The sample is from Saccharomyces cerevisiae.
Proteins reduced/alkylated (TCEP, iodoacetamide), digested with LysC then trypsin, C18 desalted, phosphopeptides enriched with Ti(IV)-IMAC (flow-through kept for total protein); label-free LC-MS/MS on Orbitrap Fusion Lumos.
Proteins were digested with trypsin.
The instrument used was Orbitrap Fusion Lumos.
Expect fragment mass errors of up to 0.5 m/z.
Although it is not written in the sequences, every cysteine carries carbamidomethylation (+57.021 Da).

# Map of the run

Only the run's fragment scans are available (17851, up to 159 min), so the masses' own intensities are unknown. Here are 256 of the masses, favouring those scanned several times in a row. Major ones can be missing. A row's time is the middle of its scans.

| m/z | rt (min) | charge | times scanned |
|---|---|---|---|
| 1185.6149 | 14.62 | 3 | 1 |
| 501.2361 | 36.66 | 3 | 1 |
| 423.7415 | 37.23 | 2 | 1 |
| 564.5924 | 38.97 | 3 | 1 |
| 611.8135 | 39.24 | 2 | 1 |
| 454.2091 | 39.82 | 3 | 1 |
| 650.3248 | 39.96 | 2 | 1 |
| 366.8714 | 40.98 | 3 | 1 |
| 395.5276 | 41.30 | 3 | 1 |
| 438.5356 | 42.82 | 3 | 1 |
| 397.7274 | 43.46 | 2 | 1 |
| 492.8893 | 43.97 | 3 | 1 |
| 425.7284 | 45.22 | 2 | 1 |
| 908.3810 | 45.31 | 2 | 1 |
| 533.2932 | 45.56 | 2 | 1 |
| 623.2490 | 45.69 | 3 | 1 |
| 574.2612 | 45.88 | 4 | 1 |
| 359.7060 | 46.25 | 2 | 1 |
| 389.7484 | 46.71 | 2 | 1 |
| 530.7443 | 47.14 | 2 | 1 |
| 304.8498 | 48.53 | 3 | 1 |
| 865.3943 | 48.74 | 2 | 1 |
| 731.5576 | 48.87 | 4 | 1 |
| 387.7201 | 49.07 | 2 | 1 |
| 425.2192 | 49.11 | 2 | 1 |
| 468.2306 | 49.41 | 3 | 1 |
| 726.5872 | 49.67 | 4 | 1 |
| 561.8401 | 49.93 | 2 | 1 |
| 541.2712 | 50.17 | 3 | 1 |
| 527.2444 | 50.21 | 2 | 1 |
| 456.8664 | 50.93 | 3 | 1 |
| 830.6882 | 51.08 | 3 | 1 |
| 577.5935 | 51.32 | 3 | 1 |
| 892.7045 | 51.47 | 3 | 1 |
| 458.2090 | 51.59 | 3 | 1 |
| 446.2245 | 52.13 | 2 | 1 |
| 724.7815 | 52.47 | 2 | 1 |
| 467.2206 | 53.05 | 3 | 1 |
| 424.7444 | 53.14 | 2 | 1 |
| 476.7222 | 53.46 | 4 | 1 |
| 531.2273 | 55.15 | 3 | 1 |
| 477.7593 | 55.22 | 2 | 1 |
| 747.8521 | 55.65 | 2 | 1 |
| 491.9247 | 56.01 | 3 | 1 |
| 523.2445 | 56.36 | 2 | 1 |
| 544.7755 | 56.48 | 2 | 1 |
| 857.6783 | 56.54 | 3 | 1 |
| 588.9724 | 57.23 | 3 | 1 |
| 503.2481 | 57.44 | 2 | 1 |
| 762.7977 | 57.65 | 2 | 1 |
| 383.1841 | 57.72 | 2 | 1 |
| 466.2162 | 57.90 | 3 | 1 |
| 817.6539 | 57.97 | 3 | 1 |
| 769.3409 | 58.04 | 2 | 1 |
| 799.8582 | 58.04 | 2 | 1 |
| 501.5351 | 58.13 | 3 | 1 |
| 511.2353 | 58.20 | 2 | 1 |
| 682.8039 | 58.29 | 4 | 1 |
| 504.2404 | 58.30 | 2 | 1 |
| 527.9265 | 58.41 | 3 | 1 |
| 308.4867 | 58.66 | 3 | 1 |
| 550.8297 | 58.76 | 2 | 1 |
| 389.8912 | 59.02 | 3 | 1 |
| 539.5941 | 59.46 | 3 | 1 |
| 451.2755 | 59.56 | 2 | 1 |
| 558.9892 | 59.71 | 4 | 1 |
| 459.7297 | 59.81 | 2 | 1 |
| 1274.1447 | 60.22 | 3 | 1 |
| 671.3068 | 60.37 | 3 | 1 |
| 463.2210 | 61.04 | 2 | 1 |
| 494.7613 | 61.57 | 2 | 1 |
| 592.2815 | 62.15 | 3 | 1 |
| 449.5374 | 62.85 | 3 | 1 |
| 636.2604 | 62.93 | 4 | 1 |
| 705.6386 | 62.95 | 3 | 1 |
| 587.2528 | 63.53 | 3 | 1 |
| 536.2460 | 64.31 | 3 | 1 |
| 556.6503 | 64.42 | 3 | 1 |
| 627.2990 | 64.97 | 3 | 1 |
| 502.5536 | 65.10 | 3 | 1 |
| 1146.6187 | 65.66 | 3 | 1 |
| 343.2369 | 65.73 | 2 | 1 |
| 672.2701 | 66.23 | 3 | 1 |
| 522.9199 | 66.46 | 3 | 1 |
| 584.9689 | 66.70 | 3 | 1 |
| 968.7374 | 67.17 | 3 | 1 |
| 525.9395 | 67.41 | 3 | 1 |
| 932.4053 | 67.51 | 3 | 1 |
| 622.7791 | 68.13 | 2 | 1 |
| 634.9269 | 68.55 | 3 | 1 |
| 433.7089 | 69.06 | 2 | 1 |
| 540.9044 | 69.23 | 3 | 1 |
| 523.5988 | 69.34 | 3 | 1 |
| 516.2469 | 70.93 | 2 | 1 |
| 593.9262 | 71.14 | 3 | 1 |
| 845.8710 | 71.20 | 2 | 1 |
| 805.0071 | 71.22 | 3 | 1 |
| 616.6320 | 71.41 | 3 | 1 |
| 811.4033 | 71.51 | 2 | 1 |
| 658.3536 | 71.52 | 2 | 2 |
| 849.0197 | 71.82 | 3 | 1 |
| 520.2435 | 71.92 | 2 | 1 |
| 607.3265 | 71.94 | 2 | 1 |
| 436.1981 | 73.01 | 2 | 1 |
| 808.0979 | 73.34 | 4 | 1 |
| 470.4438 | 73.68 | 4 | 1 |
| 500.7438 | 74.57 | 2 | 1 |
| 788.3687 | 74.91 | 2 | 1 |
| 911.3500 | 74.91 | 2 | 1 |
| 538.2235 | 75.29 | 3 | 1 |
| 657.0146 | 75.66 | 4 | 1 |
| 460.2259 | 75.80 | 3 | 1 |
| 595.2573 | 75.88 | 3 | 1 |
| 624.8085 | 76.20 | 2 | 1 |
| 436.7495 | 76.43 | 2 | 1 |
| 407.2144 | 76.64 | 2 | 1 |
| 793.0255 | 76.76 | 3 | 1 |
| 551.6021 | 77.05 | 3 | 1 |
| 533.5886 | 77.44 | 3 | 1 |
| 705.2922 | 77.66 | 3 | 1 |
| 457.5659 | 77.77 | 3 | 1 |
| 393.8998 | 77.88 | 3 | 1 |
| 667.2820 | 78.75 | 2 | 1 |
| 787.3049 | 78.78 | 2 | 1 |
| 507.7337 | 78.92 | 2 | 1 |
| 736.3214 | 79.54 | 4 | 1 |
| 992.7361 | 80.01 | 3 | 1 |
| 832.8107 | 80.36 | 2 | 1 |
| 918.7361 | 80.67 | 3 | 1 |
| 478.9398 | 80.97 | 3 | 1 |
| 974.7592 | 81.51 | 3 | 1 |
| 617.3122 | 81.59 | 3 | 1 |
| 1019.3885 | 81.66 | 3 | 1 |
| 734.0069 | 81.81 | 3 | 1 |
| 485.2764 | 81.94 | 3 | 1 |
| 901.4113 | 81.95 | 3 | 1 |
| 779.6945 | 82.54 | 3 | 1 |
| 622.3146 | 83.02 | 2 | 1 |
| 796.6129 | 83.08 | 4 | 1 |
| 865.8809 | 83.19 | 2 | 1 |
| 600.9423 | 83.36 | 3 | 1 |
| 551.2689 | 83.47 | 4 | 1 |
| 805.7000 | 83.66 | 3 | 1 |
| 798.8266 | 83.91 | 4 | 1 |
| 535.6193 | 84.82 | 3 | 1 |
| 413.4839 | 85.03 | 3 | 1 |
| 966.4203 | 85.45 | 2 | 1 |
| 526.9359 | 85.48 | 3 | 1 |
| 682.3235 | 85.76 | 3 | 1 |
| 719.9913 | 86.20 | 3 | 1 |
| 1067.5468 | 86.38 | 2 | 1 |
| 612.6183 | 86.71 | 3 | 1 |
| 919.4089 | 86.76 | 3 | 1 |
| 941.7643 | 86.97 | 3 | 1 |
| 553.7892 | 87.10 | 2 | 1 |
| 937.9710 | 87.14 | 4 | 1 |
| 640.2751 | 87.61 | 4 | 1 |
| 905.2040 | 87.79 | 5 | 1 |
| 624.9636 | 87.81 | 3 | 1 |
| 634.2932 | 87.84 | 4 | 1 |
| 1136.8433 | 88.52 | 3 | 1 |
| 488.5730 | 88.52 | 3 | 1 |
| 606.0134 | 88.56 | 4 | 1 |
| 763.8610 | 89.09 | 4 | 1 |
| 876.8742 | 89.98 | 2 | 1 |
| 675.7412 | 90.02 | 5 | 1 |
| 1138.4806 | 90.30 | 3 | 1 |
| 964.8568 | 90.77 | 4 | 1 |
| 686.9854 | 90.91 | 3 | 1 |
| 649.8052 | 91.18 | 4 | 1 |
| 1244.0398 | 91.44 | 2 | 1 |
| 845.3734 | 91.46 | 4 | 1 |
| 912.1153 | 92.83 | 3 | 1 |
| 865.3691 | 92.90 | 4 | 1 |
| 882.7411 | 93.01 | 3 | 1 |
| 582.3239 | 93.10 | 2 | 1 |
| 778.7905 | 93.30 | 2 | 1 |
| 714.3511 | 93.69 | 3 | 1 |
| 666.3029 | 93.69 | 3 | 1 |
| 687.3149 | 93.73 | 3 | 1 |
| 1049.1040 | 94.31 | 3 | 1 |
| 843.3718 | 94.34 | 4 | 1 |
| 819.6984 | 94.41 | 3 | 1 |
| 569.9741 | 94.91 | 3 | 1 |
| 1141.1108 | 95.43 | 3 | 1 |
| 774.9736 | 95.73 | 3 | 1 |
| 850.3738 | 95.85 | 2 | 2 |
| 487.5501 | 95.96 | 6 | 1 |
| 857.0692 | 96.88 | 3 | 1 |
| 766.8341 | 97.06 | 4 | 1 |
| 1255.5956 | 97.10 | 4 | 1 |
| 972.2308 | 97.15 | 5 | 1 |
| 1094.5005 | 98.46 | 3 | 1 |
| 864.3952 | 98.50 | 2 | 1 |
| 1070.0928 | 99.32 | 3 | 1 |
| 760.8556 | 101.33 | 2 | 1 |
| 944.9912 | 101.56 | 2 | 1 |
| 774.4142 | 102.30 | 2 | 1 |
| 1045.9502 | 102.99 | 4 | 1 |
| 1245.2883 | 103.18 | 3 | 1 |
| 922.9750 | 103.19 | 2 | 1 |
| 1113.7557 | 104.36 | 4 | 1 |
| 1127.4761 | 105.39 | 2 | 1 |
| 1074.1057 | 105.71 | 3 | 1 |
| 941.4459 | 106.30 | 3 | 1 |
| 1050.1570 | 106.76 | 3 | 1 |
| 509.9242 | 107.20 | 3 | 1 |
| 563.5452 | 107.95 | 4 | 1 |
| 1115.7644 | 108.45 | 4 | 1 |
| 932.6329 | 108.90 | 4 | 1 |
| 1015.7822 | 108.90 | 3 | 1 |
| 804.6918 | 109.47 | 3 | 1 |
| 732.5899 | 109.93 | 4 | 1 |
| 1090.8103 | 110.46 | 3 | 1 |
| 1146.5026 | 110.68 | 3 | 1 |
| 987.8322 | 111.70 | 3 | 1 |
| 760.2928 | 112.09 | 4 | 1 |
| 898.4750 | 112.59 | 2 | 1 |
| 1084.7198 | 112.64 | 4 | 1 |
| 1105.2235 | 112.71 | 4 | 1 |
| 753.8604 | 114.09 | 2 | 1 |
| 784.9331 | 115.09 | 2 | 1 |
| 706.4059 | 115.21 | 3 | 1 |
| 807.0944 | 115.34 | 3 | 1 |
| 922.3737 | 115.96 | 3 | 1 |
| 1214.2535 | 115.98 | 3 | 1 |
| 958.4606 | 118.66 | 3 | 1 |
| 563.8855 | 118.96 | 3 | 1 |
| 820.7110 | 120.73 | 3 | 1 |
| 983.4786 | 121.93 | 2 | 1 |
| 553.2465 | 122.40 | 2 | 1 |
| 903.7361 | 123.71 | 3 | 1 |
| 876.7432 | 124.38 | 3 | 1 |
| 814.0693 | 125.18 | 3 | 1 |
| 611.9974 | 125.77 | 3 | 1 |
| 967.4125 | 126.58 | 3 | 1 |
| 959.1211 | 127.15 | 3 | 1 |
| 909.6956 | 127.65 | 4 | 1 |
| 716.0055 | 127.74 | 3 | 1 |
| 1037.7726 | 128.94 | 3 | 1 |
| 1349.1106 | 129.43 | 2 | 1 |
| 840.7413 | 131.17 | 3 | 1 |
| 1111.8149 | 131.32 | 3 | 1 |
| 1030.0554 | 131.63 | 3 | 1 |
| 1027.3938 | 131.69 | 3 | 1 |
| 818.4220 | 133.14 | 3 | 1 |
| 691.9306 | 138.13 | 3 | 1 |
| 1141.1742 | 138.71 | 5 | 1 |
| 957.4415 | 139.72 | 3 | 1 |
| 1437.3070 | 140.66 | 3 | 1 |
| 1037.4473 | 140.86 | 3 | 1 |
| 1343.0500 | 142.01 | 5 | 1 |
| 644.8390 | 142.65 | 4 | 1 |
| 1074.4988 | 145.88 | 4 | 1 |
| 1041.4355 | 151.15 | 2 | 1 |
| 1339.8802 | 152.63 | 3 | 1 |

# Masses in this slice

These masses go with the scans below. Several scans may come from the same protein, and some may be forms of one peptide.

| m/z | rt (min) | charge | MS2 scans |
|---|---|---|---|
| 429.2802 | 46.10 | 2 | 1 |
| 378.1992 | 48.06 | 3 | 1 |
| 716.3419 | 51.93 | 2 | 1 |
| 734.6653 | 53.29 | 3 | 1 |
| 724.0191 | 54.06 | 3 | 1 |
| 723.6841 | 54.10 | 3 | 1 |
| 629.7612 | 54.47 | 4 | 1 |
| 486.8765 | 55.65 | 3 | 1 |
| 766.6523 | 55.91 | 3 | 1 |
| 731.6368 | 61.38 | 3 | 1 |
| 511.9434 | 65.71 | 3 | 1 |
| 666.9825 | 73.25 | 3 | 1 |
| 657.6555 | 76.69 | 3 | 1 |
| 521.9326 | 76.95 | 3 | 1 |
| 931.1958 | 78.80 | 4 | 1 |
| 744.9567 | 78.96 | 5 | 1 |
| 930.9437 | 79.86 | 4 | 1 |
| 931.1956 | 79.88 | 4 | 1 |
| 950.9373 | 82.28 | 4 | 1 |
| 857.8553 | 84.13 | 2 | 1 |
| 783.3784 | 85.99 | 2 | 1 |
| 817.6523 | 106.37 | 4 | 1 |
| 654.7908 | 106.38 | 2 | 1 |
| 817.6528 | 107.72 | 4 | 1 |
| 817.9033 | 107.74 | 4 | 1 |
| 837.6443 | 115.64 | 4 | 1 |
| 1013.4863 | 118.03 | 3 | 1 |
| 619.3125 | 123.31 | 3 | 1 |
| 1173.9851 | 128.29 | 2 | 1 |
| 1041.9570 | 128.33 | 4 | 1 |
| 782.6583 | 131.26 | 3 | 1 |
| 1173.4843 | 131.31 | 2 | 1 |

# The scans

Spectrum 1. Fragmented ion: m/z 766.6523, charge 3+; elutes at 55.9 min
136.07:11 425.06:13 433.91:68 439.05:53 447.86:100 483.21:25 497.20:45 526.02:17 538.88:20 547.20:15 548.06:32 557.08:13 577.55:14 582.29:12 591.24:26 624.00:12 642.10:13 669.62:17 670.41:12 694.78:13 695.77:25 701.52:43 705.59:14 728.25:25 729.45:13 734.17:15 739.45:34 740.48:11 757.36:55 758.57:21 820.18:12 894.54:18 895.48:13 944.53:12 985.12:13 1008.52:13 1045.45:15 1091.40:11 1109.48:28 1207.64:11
Call: RSQQGLSHVTSTGS(+79.97)SSS(+79.97)M(+15.99)ER (15%) / RSQQGLSHVTSTGS(+79.97)SS(+79.97)SM(+15.99)ER (10%) / RSQQGLSHVTSTGSS(+79.97)SS(+79.97)M(+15.99)ER (10%) / RSQQGLSHVTSTGSS(+79.97)S(+79.97)SM(+15.99)ER (10%)
Positional isomers that this scan does not fully resolve.
Annotation (top candidate): 757.36 [b7], 894.54 [b8], 447.86 [b8^2], 548.06 [b10^2], 591.24 [b11^2], 642.10 [b12^2], 483.21 [b4-NH3], 739.45 [b7-H2O], 538.88 [b10-H2O^2], 582.29 [b11-H2O^2], 497.20 [b9^2 or b14-H2O^3], 734.17 [precursor-H3PO4^3], 740.48 [b7-H2O 13C], 895.48 [b8 13C]

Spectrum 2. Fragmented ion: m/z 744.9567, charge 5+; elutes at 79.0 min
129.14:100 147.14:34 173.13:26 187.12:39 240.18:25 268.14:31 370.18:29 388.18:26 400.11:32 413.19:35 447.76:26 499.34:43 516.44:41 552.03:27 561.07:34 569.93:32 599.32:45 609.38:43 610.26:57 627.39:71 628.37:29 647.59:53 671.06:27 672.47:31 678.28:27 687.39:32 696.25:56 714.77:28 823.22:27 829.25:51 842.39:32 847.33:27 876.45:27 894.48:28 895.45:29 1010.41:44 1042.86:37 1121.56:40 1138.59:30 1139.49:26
Call: KVAAEQPS(+79.97)TLNAESIKGEDSGSADVQSVQDHESVK (25%) / KVAAEQPSTLNAESIKGEDS(+79.97)GSADVQSVQDHESVK (20%) / KVAAEQPSTLNAESIKGEDSGS(+79.97)ADVQSVQDHESVK (15%) / KVAAEQPST(+79.97)LNAESIKGEDSGSADVQSVQDHESVK (15%)
Positional isomers that this scan does not fully resolve.
Annotation (top candidate): 147.14 [y1], 599.32 [y5], 842.39 [y7], 370.18 [b4], 499.34 [b5], 627.39 [b6], 129.14 [y1-H2O], 609.38 [b6-H2O], 447.76 [b9-H3PO4^2], 1121.56 [b11-H3PO4], 610.26 [b11^2 or b6-NH3], 894.48 [b9-H3PO4 or y17^2], 628.37 [b6 13C]

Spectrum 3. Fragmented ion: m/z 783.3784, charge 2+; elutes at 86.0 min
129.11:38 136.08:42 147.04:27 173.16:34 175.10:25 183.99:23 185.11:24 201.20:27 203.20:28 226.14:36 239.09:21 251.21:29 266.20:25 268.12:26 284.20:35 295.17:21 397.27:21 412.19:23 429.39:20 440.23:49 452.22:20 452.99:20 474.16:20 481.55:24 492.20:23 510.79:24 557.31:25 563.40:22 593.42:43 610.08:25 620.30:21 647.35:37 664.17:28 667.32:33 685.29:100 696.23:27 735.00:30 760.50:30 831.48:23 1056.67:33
Call: IDNS(+79.97)PQAISYLHK (99%)
Annotation: 147.04 [y1], 284.20 [y2], 397.27 [y3], 647.35 [y5], 760.50 [y6], 831.48 [y7], 1056.67 [y9], 129.11 [y1-H2O], 266.20 [y2-H2O], 563.40 [y10-H3PO4^2], 620.30 [y11-H3PO4^2], 412.19 [b4-H3PO4], 492.20 [b4-H2O], 201.20 [a2], 136.08 [Y immonium]

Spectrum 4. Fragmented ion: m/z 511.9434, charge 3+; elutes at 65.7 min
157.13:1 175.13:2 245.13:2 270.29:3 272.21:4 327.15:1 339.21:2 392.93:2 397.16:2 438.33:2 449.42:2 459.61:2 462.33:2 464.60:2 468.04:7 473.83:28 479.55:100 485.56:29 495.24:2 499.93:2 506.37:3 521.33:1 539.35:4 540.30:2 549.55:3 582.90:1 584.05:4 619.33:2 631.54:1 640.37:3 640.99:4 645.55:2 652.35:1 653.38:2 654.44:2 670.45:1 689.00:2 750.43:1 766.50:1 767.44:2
Call: RLS(+79.97)VTLNNAGRPR (98%)
Annotation: 272.21 [y2], 485.56 [y4], 549.55 [y10^2], 767.44 [y7-NH3], 584.05 [y11-H3PO4^2], 640.37 [y12-H3PO4^2], 339.21 [b3-H3PO4], 438.33 [b4-H3PO4], 766.50 [b7-H3PO4], 479.55 [precursor-H3PO4^3]

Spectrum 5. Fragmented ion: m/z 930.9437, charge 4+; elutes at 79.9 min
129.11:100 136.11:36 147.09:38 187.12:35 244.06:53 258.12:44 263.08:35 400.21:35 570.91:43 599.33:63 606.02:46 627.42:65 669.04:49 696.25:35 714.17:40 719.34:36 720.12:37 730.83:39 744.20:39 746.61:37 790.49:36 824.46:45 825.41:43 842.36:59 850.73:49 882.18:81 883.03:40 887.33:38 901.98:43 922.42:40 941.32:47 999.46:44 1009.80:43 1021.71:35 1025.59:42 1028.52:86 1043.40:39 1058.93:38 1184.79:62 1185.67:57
Call: KVAAEQPSTLNAESIKGEDS(+79.97)GSADVQSVQDHESVK (45%) / KVAAEQPSTLNAESIKGEDSGS(+79.97)ADVQSVQDHESVK (25%) / KVAAEQPSTLNAES(+79.97)IKGEDSGSADVQSVQDHESVK (10%)
Positional isomers that this scan does not fully resolve.
Annotation (top candidate): 147.09 [y1], 599.33 [y5], 842.36 [y7], 941.32 [y8], 1028.52 [y9], 627.42 [b6], 1025.59 [b10], 606.02 [b12^2], 129.11 [y1-H2O], 1184.79 [b24-H3PO4^2], 714.17 [y6 or b14^2]

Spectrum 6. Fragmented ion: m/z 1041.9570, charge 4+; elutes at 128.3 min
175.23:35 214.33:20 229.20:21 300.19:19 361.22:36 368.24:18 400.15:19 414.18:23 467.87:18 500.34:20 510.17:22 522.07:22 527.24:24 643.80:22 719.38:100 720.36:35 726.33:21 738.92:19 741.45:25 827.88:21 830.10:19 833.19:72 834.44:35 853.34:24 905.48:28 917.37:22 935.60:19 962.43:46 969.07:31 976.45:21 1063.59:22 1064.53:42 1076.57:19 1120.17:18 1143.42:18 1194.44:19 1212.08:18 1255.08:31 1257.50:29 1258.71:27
Call: NANNIVNIVSDAGANDTSNNETNN(+0.98)GNDDNETENPNFWR (40%) / NANNIVNIVSDAGANDTSNNETNNGN(+0.98)DDNETENPNFWR (10%) / NANNIVNIVSDAGANDTSNNETNNGNDDN(+0.98)ETENPNFWR (10%) / NANNIVNIVSDAGANDTSNNETN(+0.98)NGNDDNETENPNFWR (5%)
Annotation (top candidate): 175.23 [y1], 361.22 [y2], 719.38 [y5], 962.43 [y7], 1063.59 [y8], 969.07 [y16^2], 300.19 [b3], 414.18 [b4], 527.24 [b5], 853.34 [b8], 1064.53 [b21^2], 510.17 [b5-NH3], 935.60 [b9-NH3], 720.36 [y5 13C]

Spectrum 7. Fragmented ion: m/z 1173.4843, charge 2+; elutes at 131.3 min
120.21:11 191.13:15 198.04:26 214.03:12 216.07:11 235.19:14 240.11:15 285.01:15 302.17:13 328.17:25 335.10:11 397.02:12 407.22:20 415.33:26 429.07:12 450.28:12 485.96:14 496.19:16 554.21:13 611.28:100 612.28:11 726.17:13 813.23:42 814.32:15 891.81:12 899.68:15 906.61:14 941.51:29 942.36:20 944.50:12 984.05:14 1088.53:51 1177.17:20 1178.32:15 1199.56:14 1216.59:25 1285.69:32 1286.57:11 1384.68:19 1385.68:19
Call: GSAFSPDDS(+79.97)VSQFQSDGFMTR (65%) / GSAFSPDDSVS(+79.97)QFQSDGFMTR (15%) / GSAFS(+79.97)PDDSVSQFQSDGFMTR (15%)
Positional isomers that this scan does not fully resolve.
Annotation (top candidate): 407.22 [y3], 554.21 [y4], 611.28 [y5], 813.23 [y7], 941.51 [y8], 1088.53 [y9], 1216.59 [y10], 216.07 [b3], 450.28 [b5], 944.50 [b9], 1199.56 [y10-NH3], 1384.68 [y12-H2O], 198.04 [b3-H2O], 335.10 [a4], 120.21 [F immonium], 612.28 [y5 13C], 814.32 [y7 13C], 942.36 [y8 13C]

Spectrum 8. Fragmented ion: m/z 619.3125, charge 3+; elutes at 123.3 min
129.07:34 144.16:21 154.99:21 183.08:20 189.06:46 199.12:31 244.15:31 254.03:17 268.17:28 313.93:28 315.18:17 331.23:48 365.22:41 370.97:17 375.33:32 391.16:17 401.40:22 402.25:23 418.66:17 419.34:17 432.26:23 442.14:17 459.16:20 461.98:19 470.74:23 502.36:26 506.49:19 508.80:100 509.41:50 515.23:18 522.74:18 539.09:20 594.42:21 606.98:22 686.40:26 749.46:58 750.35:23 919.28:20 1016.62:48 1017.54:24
Call: no reliable match

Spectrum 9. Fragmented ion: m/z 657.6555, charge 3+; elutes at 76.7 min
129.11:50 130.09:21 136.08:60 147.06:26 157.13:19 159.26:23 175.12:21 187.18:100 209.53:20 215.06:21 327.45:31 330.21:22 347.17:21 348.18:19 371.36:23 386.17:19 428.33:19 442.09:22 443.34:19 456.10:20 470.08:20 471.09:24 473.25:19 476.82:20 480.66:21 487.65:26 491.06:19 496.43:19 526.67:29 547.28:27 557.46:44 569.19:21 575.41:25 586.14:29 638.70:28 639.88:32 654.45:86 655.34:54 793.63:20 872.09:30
Call: DVNNDKDDGQSEPPLSIK (90%)
Annotation: 147.06 [y1], 347.17 [y3], 557.46 [y5], 654.45 [y6], 215.06 [b2], 487.65 [b9^2], 129.11 [y1-H2O], 330.21 [y3-NH3], 187.18 [a2]

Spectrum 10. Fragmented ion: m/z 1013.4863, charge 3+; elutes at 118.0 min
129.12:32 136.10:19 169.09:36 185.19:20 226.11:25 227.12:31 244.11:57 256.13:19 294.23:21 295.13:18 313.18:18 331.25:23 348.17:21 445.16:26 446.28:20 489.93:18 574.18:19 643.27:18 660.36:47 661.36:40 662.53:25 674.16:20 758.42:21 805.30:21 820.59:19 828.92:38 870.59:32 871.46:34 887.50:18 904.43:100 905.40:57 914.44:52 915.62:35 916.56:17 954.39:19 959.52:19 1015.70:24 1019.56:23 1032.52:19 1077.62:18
Call: NESPAFEESPLT(+79.97)PNVSNLKPFPSQSNK (60%) / NESPAFEES(+79.97)PLTPNVSNLKPFPSQSNK (20%)
Positional isomers that this scan does not fully resolve.
Annotation (top candidate): 348.17 [y3], 660.36 [y6], 1032.52 [y9], 674.16 [y12^2], 828.92 [y15^2], 871.46 [y23^3], 244.11 [b2], 129.12 [y1-H2O], 870.59 [y16-H3PO4^2], 1015.70 [y18-H2O^2], 226.11 [b2-H2O], 227.12 [b2-NH3], 313.18 [b3-H2O], 643.27 [y6-NH3 or b12-H3PO4^2], 887.50 [y8-NH3 or b8-NH3], 904.43 [y8 or b8]

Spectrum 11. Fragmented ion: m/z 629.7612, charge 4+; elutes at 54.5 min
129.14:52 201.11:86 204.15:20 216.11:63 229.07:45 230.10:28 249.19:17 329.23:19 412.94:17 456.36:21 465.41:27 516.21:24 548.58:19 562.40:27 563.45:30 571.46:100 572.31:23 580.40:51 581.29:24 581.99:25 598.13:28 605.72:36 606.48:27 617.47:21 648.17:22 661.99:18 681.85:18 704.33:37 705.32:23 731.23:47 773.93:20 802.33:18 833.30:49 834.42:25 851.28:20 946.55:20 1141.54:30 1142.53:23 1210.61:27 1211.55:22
Call: VEFTKDDDEEPSDS(+79.97)EDKEHGK (55%) / VEFTKDDDEEPS(+79.97)DSEDKEHGK (30%)
Positional isomers that this scan does not fully resolve.
Annotation (top candidate): 204.15 [y2], 598.13 [y5], 229.07 [b2], 129.14 [y1-H2O], 456.36 [y8-H3PO4^2], 1210.61 [y11-H3PO4], 201.11 [a2], 605.72 [precursor-H3PO4^4]

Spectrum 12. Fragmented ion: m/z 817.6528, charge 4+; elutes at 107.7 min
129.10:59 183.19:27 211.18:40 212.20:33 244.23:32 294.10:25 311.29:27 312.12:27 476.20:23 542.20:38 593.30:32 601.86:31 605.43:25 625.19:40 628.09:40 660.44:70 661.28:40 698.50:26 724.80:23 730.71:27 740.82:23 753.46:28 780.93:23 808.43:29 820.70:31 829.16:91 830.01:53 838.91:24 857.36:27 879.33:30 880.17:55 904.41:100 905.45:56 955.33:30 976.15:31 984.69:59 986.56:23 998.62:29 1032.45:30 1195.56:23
Call: TKNES(+79.97)PAFEESPLTPNVSNLKPFPSQSNK (85%)
Annotation: 476.20 [y4], 660.44 [y6], 904.41 [y8], 1032.45 [y9], 829.16 [y15^2], 879.33 [y16^2], 984.69 [y18^2], 808.43 [b7], 955.33 [b8], 129.10 [y1-H2O], 542.20 [b5-H3PO4], 857.36 [b8-H3PO4], 986.56 [b9-H3PO4], 1195.56 [b10-H2O], 601.86 [b11-H3PO4^2], 905.45 [y8 13C]

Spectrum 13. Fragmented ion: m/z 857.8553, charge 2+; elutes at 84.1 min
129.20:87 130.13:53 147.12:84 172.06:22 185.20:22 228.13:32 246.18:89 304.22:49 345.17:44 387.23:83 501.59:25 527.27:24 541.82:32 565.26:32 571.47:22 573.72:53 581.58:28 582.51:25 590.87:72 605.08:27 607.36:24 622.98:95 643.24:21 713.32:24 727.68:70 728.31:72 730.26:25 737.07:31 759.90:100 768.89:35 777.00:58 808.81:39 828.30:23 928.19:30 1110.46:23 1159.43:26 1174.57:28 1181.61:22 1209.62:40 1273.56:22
Call: RFT(+79.97)NNDM(+15.99)DS(+79.97)IVVK (99%)
Annotation: 147.12 [y1], 246.18 [y2], 345.17 [y3], 304.22 [b2], 713.32 [b5], 828.30 [b6], 228.13 [y2-H2O], 527.27 [y5-H3PO4], 607.36 [y5-H2O], 387.23 [b3-H3PO4], 730.26 [b6-H3PO4], 1159.43 [b9-H3PO4], 129.20 [a1], 808.81 [precursor-H3PO4^2]

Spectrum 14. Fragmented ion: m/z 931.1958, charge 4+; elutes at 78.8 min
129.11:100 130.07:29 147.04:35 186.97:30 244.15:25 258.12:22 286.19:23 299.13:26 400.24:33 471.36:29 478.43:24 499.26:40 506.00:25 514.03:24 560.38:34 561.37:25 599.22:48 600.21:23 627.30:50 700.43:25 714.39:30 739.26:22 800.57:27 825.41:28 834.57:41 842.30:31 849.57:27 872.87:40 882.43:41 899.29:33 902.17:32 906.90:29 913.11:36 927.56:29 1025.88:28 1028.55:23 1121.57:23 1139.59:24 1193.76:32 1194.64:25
Call: KVAAEQPSTLNAESIKGEDS(+79.97)GSADVQSVQDHESVK via the M+1 peak (30%) / KVAAEQPSTLNAESIKGEDSGS(+79.97)ADVQSVQDHESVK via the M+1 peak (25%) / KVAAEQPSTLNAESIKGEDSGSADVQS(+79.97)VQDHESVK via the M+1 peak (20%) / KVAAEQPS(+79.97)TLNAESIKGEDSGSADVQSVQDHESVK via the M+1 peak (5%)
Positional isomers that this scan does not fully resolve.
Annotation (top candidate): 147.04 [y1], 599.22 [y5], 714.39 [y6], 842.30 [y7], 1028.55 [y9], 299.13 [b3], 499.26 [b5], 627.30 [b6], 1139.59 [b11], 834.57 [b16^2], 129.11 [y1-H2O], 1121.57 [b11-H2O], 471.36 [y8^2 or a5], 825.41 [y7-NH3 or b16-H2O^2], 927.56 [b18^2 or b27^3], 906.90 [precursor-H3PO4^4], 600.21 [y5 13C]

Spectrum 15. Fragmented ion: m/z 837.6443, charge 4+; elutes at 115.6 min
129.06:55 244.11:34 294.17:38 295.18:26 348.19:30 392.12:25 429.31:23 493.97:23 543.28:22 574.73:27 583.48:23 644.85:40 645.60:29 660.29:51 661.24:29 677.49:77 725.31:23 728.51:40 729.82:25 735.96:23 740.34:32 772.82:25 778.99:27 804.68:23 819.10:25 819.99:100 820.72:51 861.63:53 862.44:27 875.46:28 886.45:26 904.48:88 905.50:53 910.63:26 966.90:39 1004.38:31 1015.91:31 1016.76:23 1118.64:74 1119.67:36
Call: TKNESPAFEESPLT(+79.97)PNVS(+79.97)NLKPFPSQSNK (70%) / TKNESPAFEES(+79.97)PLTPNVS(+79.97)NLKPFPSQSNK (15%)
Positional isomers that this scan does not fully resolve.
Annotation (top candidate): 348.19 [y3], 660.29 [y6], 904.48 [y8], 820.72 [y14^2], 1015.91 [y17^2], 728.51 [b7], 875.46 [b8], 1004.38 [b9], 129.06 [y1-H2O], 244.11 [y2-NH3], 886.45 [y8-H2O], 910.63 [y16-H3PO4^2], 543.28 [b5-NH3], 661.24 [y6 13C], 905.50 [y8 13C]

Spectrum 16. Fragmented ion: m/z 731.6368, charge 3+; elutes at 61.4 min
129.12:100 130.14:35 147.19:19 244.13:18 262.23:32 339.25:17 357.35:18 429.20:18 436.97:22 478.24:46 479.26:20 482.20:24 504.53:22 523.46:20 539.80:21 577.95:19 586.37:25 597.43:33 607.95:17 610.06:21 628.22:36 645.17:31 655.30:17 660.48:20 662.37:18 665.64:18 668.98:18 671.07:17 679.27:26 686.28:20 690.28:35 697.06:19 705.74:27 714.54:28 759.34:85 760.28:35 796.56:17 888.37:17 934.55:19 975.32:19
Call: KVEFTKDDDEEPS(+79.97)DSEDK (90%) / KVEFTKDDDEEPSDS(+79.97)EDK (5%)
Positional isomers that this scan does not fully resolve.
Annotation (top candidate): 147.19 [y1], 262.23 [y2], 478.24 [y4], 429.20 [y7^2], 357.35 [b3], 504.53 [b4], 482.20 [b8^2], 539.80 [b9^2], 668.98 [b11^2], 129.12 [y1-H2O], 662.37 [y6-H3PO4], 759.34 [y7-H3PO4], 888.37 [y8-H3PO4], 796.56 [y14-H3PO4^2], 934.55 [y16-H3PO4^2], 339.25 [b3-H2O], 479.26 [y4 13C]

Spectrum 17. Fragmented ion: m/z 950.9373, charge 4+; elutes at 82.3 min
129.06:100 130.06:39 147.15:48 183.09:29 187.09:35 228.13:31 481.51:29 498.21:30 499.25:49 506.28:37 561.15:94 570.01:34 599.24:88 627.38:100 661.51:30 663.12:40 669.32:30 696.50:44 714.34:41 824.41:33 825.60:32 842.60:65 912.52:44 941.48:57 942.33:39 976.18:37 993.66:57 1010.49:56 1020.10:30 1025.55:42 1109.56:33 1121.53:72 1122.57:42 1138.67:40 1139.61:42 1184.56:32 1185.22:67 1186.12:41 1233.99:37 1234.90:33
Call: KVAAEQPSTLNAES(+79.97)IKGEDSGSADVQS(+79.97)VQDHESVK (35%) / KVAAEQPSTLNAESIKGEDS(+79.97)GSADVQS(+79.97)VQDHESVK (25%) / KVAAEQPSTLNAESIKGEDSGS(+79.97)ADVQS(+79.97)VQDHESVK (20%)
Positional isomers that this scan does not fully resolve.
Annotation (top candidate): 147.15 [y1], 599.24 [y5], 714.34 [y6], 842.60 [y7], 941.48 [y8], 228.13 [b2], 499.25 [b5], 627.38 [b6], 912.52 [b9], 1025.55 [b10], 1139.61 [b11], 129.06 [y1-H2O], 1010.49 [y9-H3PO4], 976.18 [b19-H3PO4^2], 1184.56 [b24-H3PO4^2], 1233.99 [b24^2 or b25-H3PO4^2], 942.33 [y8 13C]

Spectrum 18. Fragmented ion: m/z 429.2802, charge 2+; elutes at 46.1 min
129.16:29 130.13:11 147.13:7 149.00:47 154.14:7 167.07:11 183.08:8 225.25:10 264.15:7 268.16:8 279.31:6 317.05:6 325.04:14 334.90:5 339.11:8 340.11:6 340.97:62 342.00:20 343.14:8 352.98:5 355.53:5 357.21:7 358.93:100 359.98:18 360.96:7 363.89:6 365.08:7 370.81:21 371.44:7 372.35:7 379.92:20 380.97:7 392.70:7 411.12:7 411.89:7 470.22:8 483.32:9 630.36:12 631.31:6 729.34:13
Call: KVIEQLK (85%) / KLENLLK (5%)
Different peptides fit this precursor.
Annotation (top candidate): 147.13 [y1], 630.36 [y5], 729.34 [y6], 470.22 [b4], 631.31 [y5 13C]

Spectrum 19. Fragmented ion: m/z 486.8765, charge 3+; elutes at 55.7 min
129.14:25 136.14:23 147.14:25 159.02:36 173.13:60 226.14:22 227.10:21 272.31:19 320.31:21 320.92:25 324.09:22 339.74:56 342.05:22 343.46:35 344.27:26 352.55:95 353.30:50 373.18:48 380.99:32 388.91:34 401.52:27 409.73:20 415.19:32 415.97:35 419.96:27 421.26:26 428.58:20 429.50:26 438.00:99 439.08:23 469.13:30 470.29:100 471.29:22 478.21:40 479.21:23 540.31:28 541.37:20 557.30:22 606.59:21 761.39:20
Call: unknown

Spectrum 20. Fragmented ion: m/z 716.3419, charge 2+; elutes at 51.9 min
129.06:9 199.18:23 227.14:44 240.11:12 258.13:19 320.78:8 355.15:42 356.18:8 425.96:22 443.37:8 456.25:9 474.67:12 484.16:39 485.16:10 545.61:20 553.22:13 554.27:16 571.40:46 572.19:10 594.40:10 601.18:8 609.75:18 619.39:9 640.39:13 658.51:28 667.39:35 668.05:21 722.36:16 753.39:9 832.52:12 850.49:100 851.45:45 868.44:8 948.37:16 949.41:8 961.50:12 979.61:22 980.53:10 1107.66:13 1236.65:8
Call: PEQEPLS(+79.97)PNGRK (99%)
Annotation: 571.40 [y5], 851.45 [y7], 948.37 [y8], 668.05 [y11^2], 227.14 [b2], 355.15 [b3], 484.16 [b4], 129.06 [y1-H2O], 640.39 [y6-H3PO4], 320.78 [y6-H3PO4^2], 753.39 [y7-H3PO4], 850.49 [y8-H3PO4], 425.96 [y8-H3PO4^2], 979.61 [y9-H3PO4], 1107.66 [y10-H3PO4], 1236.65 [y11-H3PO4], 199.18 [a2], 456.25 [a4], 553.22 [a5 or y5-H2O], 554.27 [y5-NH3 or y10-H3PO4^2], 594.40 [b11-H3PO4^2 or y10-H2O^2], 667.39 [precursor-H3PO4^2], 356.18 [b3 13C], 485.16 [b4 13C], 949.41 [y8 13C], 980.53 [y9-H3PO4 13C]

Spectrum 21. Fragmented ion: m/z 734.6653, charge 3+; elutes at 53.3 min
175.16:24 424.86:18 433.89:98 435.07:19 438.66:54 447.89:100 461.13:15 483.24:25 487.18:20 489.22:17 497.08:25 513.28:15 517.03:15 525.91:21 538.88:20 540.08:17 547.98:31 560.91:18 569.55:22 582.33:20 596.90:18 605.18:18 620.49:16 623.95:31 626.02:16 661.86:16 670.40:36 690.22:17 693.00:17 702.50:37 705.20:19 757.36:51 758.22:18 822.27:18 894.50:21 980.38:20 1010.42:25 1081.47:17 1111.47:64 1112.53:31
Call: RSQQGLSHVTSTGSSSS(+79.97)MER (45%) / RSQQGLSHVTSTGSSS(+79.97)SMER (20%) / RSQQGLSHVTSTGSS(+79.97)SSMER (15%) / RSQQGLSHVTSTGS(+79.97)SSSMER (10%)
Positional isomers that this scan does not fully resolve.
Annotation (top candidate): 175.16 [y1], 980.38 [y18^2], 894.50 [b8], 447.89 [b8^2], 547.98 [b10^2], 1010.42 [y10-H3PO4], 1111.47 [y11-H3PO4], 483.24 [b4-NH3], 538.88 [b10-H2O^2], 582.33 [b11-H2O^2], 670.40 [b6 or b13^2], 757.36 [b15^2 or b7], 702.50 [precursor-H3PO4^3], 1112.53 [y11-H3PO4 13C]

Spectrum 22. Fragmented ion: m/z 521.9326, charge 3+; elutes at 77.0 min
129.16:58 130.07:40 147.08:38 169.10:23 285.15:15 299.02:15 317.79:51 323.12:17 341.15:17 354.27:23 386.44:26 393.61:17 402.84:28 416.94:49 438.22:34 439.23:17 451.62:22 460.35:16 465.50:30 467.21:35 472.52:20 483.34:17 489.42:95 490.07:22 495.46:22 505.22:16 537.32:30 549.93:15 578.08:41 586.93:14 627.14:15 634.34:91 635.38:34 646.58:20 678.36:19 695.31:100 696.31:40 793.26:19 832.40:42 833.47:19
Call: RQS(+79.97)ILDHPVGSFK (99%)
Annotation: 147.08 [y1], 438.22 [y4], 537.32 [y5], 634.34 [y6], 317.79 [y6^2], 386.44 [y7^2], 285.15 [b2], 678.36 [b5], 793.26 [b6], 354.27 [b3-H3PO4], 467.21 [b4-H3PO4], 832.40 [b7-H3PO4], 416.94 [b7-H3PO4^2], 505.22 [b8-H2O^2], 586.93 [b11-H3PO4^2], 129.16 [a1 or y1-H2O], 465.50 [b8-H3PO4^2 or b7^2], 695.31 [b6-H3PO4 or y12-H2O^2], 489.42 [precursor-H3PO4^3], 635.38 [y6 13C], 833.47 [b7-H3PO4 13C]

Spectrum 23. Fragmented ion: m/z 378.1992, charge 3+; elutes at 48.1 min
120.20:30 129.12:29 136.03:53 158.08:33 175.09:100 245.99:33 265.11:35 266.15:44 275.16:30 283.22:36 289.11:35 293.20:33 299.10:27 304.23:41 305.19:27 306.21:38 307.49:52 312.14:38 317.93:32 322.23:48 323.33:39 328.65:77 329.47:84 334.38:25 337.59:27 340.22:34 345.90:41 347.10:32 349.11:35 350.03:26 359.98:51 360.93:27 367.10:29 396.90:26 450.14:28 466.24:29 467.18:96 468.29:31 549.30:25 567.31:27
Call: AGHTVTVYER (98%)
Annotation: 175.09 [y1], 304.23 [y2], 467.18 [y3], 334.38 [y5^2], 129.12 [b2], 266.15 [b3], 367.10 [b4], 466.24 [b5], 567.31 [b6], 450.14 [y3-NH3], 275.16 [b6-H2O^2], 549.30 [y4-NH3 or b6-H2O], 136.03 [Y immonium], 468.29 [y3 13C]

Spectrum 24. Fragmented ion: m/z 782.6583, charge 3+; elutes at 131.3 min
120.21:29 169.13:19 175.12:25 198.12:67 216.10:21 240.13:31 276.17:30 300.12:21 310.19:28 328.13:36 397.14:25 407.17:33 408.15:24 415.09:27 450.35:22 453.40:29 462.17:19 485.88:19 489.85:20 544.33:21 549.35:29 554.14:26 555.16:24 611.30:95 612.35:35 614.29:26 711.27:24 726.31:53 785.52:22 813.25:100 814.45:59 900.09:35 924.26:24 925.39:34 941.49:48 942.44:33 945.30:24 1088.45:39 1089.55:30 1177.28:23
Call: GSAFSPDDS(+79.97)VSQFQSDGFMTR (45%) / GSAFS(+79.97)PDDSVSQFQSDGFMTR (25%) / GSAFSPDDSVS(+79.97)QFQSDGFMTR (25%)
Positional isomers that this scan does not fully resolve.
Annotation (top candidate): 175.12 [y1], 276.17 [y2], 407.17 [y3], 554.14 [y4], 611.30 [y5], 726.31 [y6], 813.25 [y7], 941.49 [y8], 1088.45 [y9], 785.52 [y13^2], 216.10 [b3], 198.12 [b3-H2O], 945.30 [b10-H3PO4], 900.09 [y16-H3PO4^2 or y15^2], 120.21 [F immonium], 612.35 [y5 13C], 814.45 [y7 13C], 942.44 [y8 13C], 1089.55 [y9 13C]

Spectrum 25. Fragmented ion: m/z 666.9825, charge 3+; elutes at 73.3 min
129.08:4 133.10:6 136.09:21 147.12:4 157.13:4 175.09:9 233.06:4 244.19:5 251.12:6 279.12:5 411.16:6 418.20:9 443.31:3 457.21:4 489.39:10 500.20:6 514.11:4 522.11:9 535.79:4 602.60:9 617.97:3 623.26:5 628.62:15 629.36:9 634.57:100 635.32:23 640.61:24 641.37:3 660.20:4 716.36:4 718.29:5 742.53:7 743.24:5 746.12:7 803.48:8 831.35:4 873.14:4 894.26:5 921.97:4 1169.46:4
Call: RANS(+79.97)FRNIELNADNER (90%)
Annotation: 175.09 [y1], 418.20 [y3], 718.29 [y6], 831.35 [y7], 746.12 [y12^2], 921.97 [y15^2], 157.13 [y1-H2O], 873.14 [y15-H3PO4^2], 411.16 [b4-H3PO4], 535.79 [b9-H3PO4^2], 742.53 [b13-H3PO4^2], 522.11 [b13-H2O^3], 129.08 [a1], 634.57 [precursor-H3PO4^3]

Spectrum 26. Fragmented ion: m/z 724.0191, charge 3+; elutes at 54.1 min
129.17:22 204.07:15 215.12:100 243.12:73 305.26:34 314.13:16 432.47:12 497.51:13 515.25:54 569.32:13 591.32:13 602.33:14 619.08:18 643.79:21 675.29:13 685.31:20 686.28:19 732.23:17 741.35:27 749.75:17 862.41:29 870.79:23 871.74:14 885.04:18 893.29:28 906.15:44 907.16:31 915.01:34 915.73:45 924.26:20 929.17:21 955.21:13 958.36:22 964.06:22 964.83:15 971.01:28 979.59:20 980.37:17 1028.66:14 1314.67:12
Call: IEASGDDRTNAQKTS(+79.97)PITGK via the M+1 peak (60%) / IEASGDDRTNAQKT(+79.97)SPITGK via the M+1 peak (35%)
Positional isomers that this scan does not fully resolve.
Annotation (top candidate): 204.07 [y2], 305.26 [y3], 515.25 [y5], 741.35 [y13^2], 885.04 [y16^2], 964.06 [y18^2], 1028.66 [y19^2], 243.12 [b2], 314.13 [b3], 675.29 [b19^3], 129.17 [y1-H2O], 893.29 [y8-H2O], 915.01 [y18-H3PO4^2], 979.59 [y19-H3PO4^2], 215.12 [a2]

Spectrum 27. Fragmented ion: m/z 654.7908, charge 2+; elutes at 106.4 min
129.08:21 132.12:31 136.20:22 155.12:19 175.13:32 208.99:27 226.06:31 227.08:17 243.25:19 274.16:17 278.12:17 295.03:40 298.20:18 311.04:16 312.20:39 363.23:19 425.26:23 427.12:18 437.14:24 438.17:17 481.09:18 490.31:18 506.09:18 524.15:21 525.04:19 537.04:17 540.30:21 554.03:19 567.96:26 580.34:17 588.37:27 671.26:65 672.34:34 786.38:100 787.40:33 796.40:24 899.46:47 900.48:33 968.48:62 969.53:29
Call: NQS(+79.97)IDFSYVR (99%)
Annotation: 175.13 [y1], 274.16 [y2], 437.14 [y3], 524.15 [y4], 671.26 [y5], 786.38 [y6], 899.46 [y7], 243.25 [b2], 968.48 [y8-H3PO4], 226.06 [b2-NH3], 312.20 [b3-H3PO4], 425.26 [b4-H3PO4], 506.09 [b4-NH3], 540.30 [b5-H3PO4], 136.20 [Y immonium], 672.34 [y5 13C], 787.40 [y6 13C], 900.48 [y7 13C], 969.53 [y8-H3PO4 13C]

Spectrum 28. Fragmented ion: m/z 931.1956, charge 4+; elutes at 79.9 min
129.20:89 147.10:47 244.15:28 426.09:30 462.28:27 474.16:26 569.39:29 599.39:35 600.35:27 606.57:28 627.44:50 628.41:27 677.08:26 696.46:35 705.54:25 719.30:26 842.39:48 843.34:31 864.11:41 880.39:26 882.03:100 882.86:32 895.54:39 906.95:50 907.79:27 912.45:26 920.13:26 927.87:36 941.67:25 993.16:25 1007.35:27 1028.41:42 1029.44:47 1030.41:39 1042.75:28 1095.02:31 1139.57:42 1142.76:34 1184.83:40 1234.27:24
Call: KVAAEQPSTLNAESIKGEDS(+79.97)GSADVQSVQDHESVK via the M+1 peak (40%) / KVAAEQPSTLNAESIKGEDSGS(+79.97)ADVQSVQDHESVK via the M+1 peak (25%) / KVAAEQPSTLNAES(+79.97)IKGEDSGSADVQSVQDHESVK via the M+1 peak (15%)
Positional isomers that this scan does not fully resolve.
Annotation (top candidate): 147.10 [y1], 462.28 [y4], 599.39 [y5], 842.39 [y7], 1028.41 [y9], 627.44 [b6], 912.45 [b9], 1139.57 [b11], 1042.75 [y20-H3PO4^2], 1142.76 [y22-H3PO4^2], 1184.83 [b24-H3PO4^2], 1234.27 [b25-H3PO4^2], 628.41 [b6 13C], 843.34 [y7 13C]

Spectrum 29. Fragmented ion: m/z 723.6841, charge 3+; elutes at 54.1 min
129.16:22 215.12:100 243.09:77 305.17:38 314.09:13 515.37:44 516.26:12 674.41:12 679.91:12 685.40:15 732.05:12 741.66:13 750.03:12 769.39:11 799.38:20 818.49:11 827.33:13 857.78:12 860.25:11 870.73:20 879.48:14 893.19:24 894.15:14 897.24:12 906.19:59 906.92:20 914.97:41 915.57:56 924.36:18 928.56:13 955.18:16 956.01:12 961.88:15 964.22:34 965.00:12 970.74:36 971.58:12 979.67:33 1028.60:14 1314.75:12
Call: IEASGDDRTNAQKTS(+79.97)PITGK (80%) / IEASGDDRTNAQKT(+79.97)SPITGK (10%)
Positional isomers that this scan does not fully resolve.
Annotation (top candidate): 305.17 [y3], 515.37 [y5], 741.66 [y13^2], 799.38 [y14^2], 928.56 [y17^2], 964.22 [y18^2], 1028.60 [y19^2], 243.09 [b2], 314.09 [b3], 129.16 [y1-H2O], 685.40 [y7-H3PO4], 750.03 [y14-H3PO4^2], 879.48 [y17-H3PO4^2], 914.97 [y18-H3PO4^2], 955.18 [y18-H2O^2], 979.67 [y19-H3PO4^2], 215.12 [a2], 827.33 [b8-NH3 or b16-H3PO4^2], 924.36 [b17-NH3^2 or b17-H2O^2], 516.26 [y5 13C]

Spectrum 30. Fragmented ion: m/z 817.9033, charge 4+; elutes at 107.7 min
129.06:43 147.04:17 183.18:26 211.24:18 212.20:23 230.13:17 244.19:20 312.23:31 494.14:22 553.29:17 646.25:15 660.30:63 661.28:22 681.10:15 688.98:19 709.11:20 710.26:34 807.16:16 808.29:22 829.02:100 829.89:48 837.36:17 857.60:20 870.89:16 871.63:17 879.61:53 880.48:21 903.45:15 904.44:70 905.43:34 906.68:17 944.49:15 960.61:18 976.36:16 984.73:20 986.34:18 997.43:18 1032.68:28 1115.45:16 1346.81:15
Call: TKNES(+79.97)PAFEESPLTPNVSNLKPFPSQSNK via the M+1 peak (95%)
Annotation: 147.04 [y1], 660.30 [y6], 807.16 [y7], 904.44 [y8], 1032.68 [y9], 1346.81 [y12], 829.02 [y15^2], 553.29 [y15^3], 879.61 [y16^2], 984.73 [y18^2], 230.13 [b2], 808.29 [b7], 129.06 [y1-H2O], 244.19 [y2-NH3], 212.20 [b2-H2O], 710.26 [b7-H3PO4], 986.34 [b9-H3PO4], 494.14 [b9-H3PO4^2], 1115.45 [b10-H3PO4], 661.28 [y6 13C], 905.43 [y8 13C]

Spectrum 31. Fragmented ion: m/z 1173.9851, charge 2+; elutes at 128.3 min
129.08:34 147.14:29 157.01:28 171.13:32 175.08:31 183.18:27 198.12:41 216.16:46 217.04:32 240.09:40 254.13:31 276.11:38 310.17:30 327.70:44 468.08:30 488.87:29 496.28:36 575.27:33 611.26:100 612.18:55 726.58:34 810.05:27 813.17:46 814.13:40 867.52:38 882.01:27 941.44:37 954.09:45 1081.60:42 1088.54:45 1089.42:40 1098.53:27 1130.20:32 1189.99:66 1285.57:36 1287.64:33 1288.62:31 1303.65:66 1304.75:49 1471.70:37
Call: GSAFS(+79.97)PDDSVSQFQSDGFMTR via the M+1 peak (65%) / GSAFSPDDS(+79.97)VSQFQSDGFMTR via the M+1 peak (25%) / GSAFSPDDSVS(+79.97)QFQSDGFMTR via the M+1 peak (5%)
Positional isomers that this scan does not fully resolve.
Annotation (top candidate): 175.08 [y1], 276.11 [y2], 611.26 [y5], 726.58 [y6], 813.17 [y7], 941.44 [y8], 1088.54 [y9], 1303.65 [y11], 216.16 [b3], 157.01 [y1-H2O], 198.12 [b3-H2O], 1304.75 [y11 13C]

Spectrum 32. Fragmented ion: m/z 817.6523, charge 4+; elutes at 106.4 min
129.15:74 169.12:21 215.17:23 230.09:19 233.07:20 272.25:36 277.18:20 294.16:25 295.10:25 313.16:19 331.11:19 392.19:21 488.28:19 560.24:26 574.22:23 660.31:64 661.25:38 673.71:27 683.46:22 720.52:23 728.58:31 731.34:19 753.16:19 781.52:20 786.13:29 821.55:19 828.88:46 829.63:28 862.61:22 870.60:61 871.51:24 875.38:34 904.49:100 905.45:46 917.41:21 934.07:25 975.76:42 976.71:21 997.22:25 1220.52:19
Same precursor as scan 12. A modification may sit on another residue here, which would move the fragments between the two sites. The peaks in common include that scan's y6, y8 and y15^2.
Call: TKNESPAFEESPLT(+79.97)PNVSNLKPFPSQSNK (90%) / TKNESPAFEES(+79.97)PLTPNVSNLKPFPSQSNK (5%)
Positional isomers that this scan does not fully resolve.
Annotation (top candidate): 660.31 [y6], 904.49 [y8], 828.88 [y15^2], 683.46 [y18^3], 230.09 [b2], 560.24 [b5], 875.38 [b8], 1220.52 [b11], 129.15 [y1-H2O], 870.60 [y16-H3PO4^2], 331.11 [y3-NH3 or y6^2], 905.45 [y8 13C]

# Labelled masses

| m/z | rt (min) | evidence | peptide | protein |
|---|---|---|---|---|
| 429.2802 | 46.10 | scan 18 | KVIEQLK | VAS1 |
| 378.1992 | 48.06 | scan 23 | AGHTVTVYER | GLT1 |
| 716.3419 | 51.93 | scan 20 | PEQEPLS(+79.97)PNGRK | AVT1 |
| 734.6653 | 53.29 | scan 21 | RSQQGLSHVTSTGSSSS(+79.97)MER (site uncertain) | SMI1 |
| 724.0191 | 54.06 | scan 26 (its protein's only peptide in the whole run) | IEASGDDRTNAQKTS(+79.97)PITGK via the M+1 peak (site uncertain) | CTF18 (rests on one peptide) |
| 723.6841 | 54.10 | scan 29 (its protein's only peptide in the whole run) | IEASGDDRTNAQKTS(+79.97)PITGK (site uncertain) | CTF18 (rests on one peptide) |
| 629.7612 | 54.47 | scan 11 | VEFTKDDDEEPSDS(+79.97)EDKEHGK (site uncertain) | PRB1 |
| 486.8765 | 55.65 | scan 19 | not assigned | - |
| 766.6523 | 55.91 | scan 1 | RSQQGLSHVTSTGS(+79.97)SSS(+79.97)M(+15.99)ER (only a guess) | SMI1, if the peptide is right |
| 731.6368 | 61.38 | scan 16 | KVEFTKDDDEEPS(+79.97)DSEDK (site uncertain) | PRB1 |
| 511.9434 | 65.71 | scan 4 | RLS(+79.97)VTLNNAGRPR | AVT1 |
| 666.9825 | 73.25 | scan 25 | RANS(+79.97)FRNIELNADNER | AVT1 |
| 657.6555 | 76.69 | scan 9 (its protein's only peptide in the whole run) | DVNNDKDDGQSEPPLSIK | GCD10 (rests on one peptide) |
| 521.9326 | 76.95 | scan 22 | RQS(+79.97)ILDHPVGSFK | AVT1 |
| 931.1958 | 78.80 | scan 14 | KVAAEQPSTLNAESIKGEDS(+79.97)GSADVQSVQDHESVK via the M+1 peak (site uncertain) | SMI1 |
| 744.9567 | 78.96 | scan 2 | KVAAEQPS(+79.97)TLNAESIKGEDSGSADVQSVQDHESVK (only a guess) | SMI1, if the peptide is right |
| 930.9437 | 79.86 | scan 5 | KVAAEQPSTLNAESIKGEDS(+79.97)GSADVQSVQDHESVK (only a guess) | SMI1, if the peptide is right |
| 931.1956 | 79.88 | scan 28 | KVAAEQPSTLNAESIKGEDS(+79.97)GSADVQSVQDHESVK via the M+1 peak (site uncertain) | SMI1 |
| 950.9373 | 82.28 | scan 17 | KVAAEQPSTLNAES(+79.97)IKGEDSGSADVQS(+79.97)VQDHESVK (site uncertain) | SMI1 |
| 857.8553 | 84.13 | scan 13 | RFT(+79.97)NNDM(+15.99)DS(+79.97)IVVK | AVT1 |
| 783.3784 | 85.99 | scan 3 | IDNS(+79.97)PQAISYLHK | GRR1 |
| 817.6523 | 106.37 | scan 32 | TKNESPAFEESPLT(+79.97)PNVSNLKPFPSQSNK (site uncertain) | ORM2 |
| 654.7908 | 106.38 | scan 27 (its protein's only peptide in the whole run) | NQS(+79.97)IDFSYVR | IRC8 (rests on one peptide) |
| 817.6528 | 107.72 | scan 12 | TKNES(+79.97)PAFEESPLTPNVSNLKPFPSQSNK | ORM2 |
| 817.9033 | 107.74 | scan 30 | TKNES(+79.97)PAFEESPLTPNVSNLKPFPSQSNK via the M+1 peak | ORM2 |
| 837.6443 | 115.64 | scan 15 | TKNESPAFEESPLT(+79.97)PNVS(+79.97)NLKPFPSQSNK (site uncertain) | ORM2 |
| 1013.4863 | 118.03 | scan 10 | NESPAFEESPLT(+79.97)PNVSNLKPFPSQSNK (uncertain) | ORM2, if the peptide is right |
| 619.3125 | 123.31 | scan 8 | not assigned | - |
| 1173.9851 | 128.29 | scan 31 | GSAFS(+79.97)PDDSVSQFQSDGFMTR via the M+1 peak (site uncertain) | AVT1 |
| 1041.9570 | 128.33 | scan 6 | NANNIVNIVSDAGANDTSNNETNN(+0.98)GNDDNETENPNFWR (only a guess) | GRR1, if the peptide is right |
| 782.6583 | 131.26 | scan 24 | GSAFSPDDS(+79.97)VSQFQSDGFMTR (site uncertain) | AVT1 |
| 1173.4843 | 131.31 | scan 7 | GSAFSPDDS(+79.97)VSQFQSDGFMTR (site uncertain) | AVT1 |

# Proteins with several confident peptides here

- Scans 4, 7, 13, 20, 22, 24, 25 and 31: 6 peptides of Vacuolar amino acid transporter 1 (AVT1, P47082). These scans cover residues 2-13, 27-60, 74-89, 113-125 and 179-191 of its 602 residues.
- Scans 11 and 16: 2 peptides of Cerevisin (PRB1, P09232). These scans cover residues 46-67 of its 635 residues.
- Scans 14, 17, 21 and 28: 2 peptides of Cell wall assembly regulator SMI1 (SMI1, P32566). These scans cover residues 187-206 and 368-402 of its 505 residues. Scans 1, 2 and 5 may belong here too.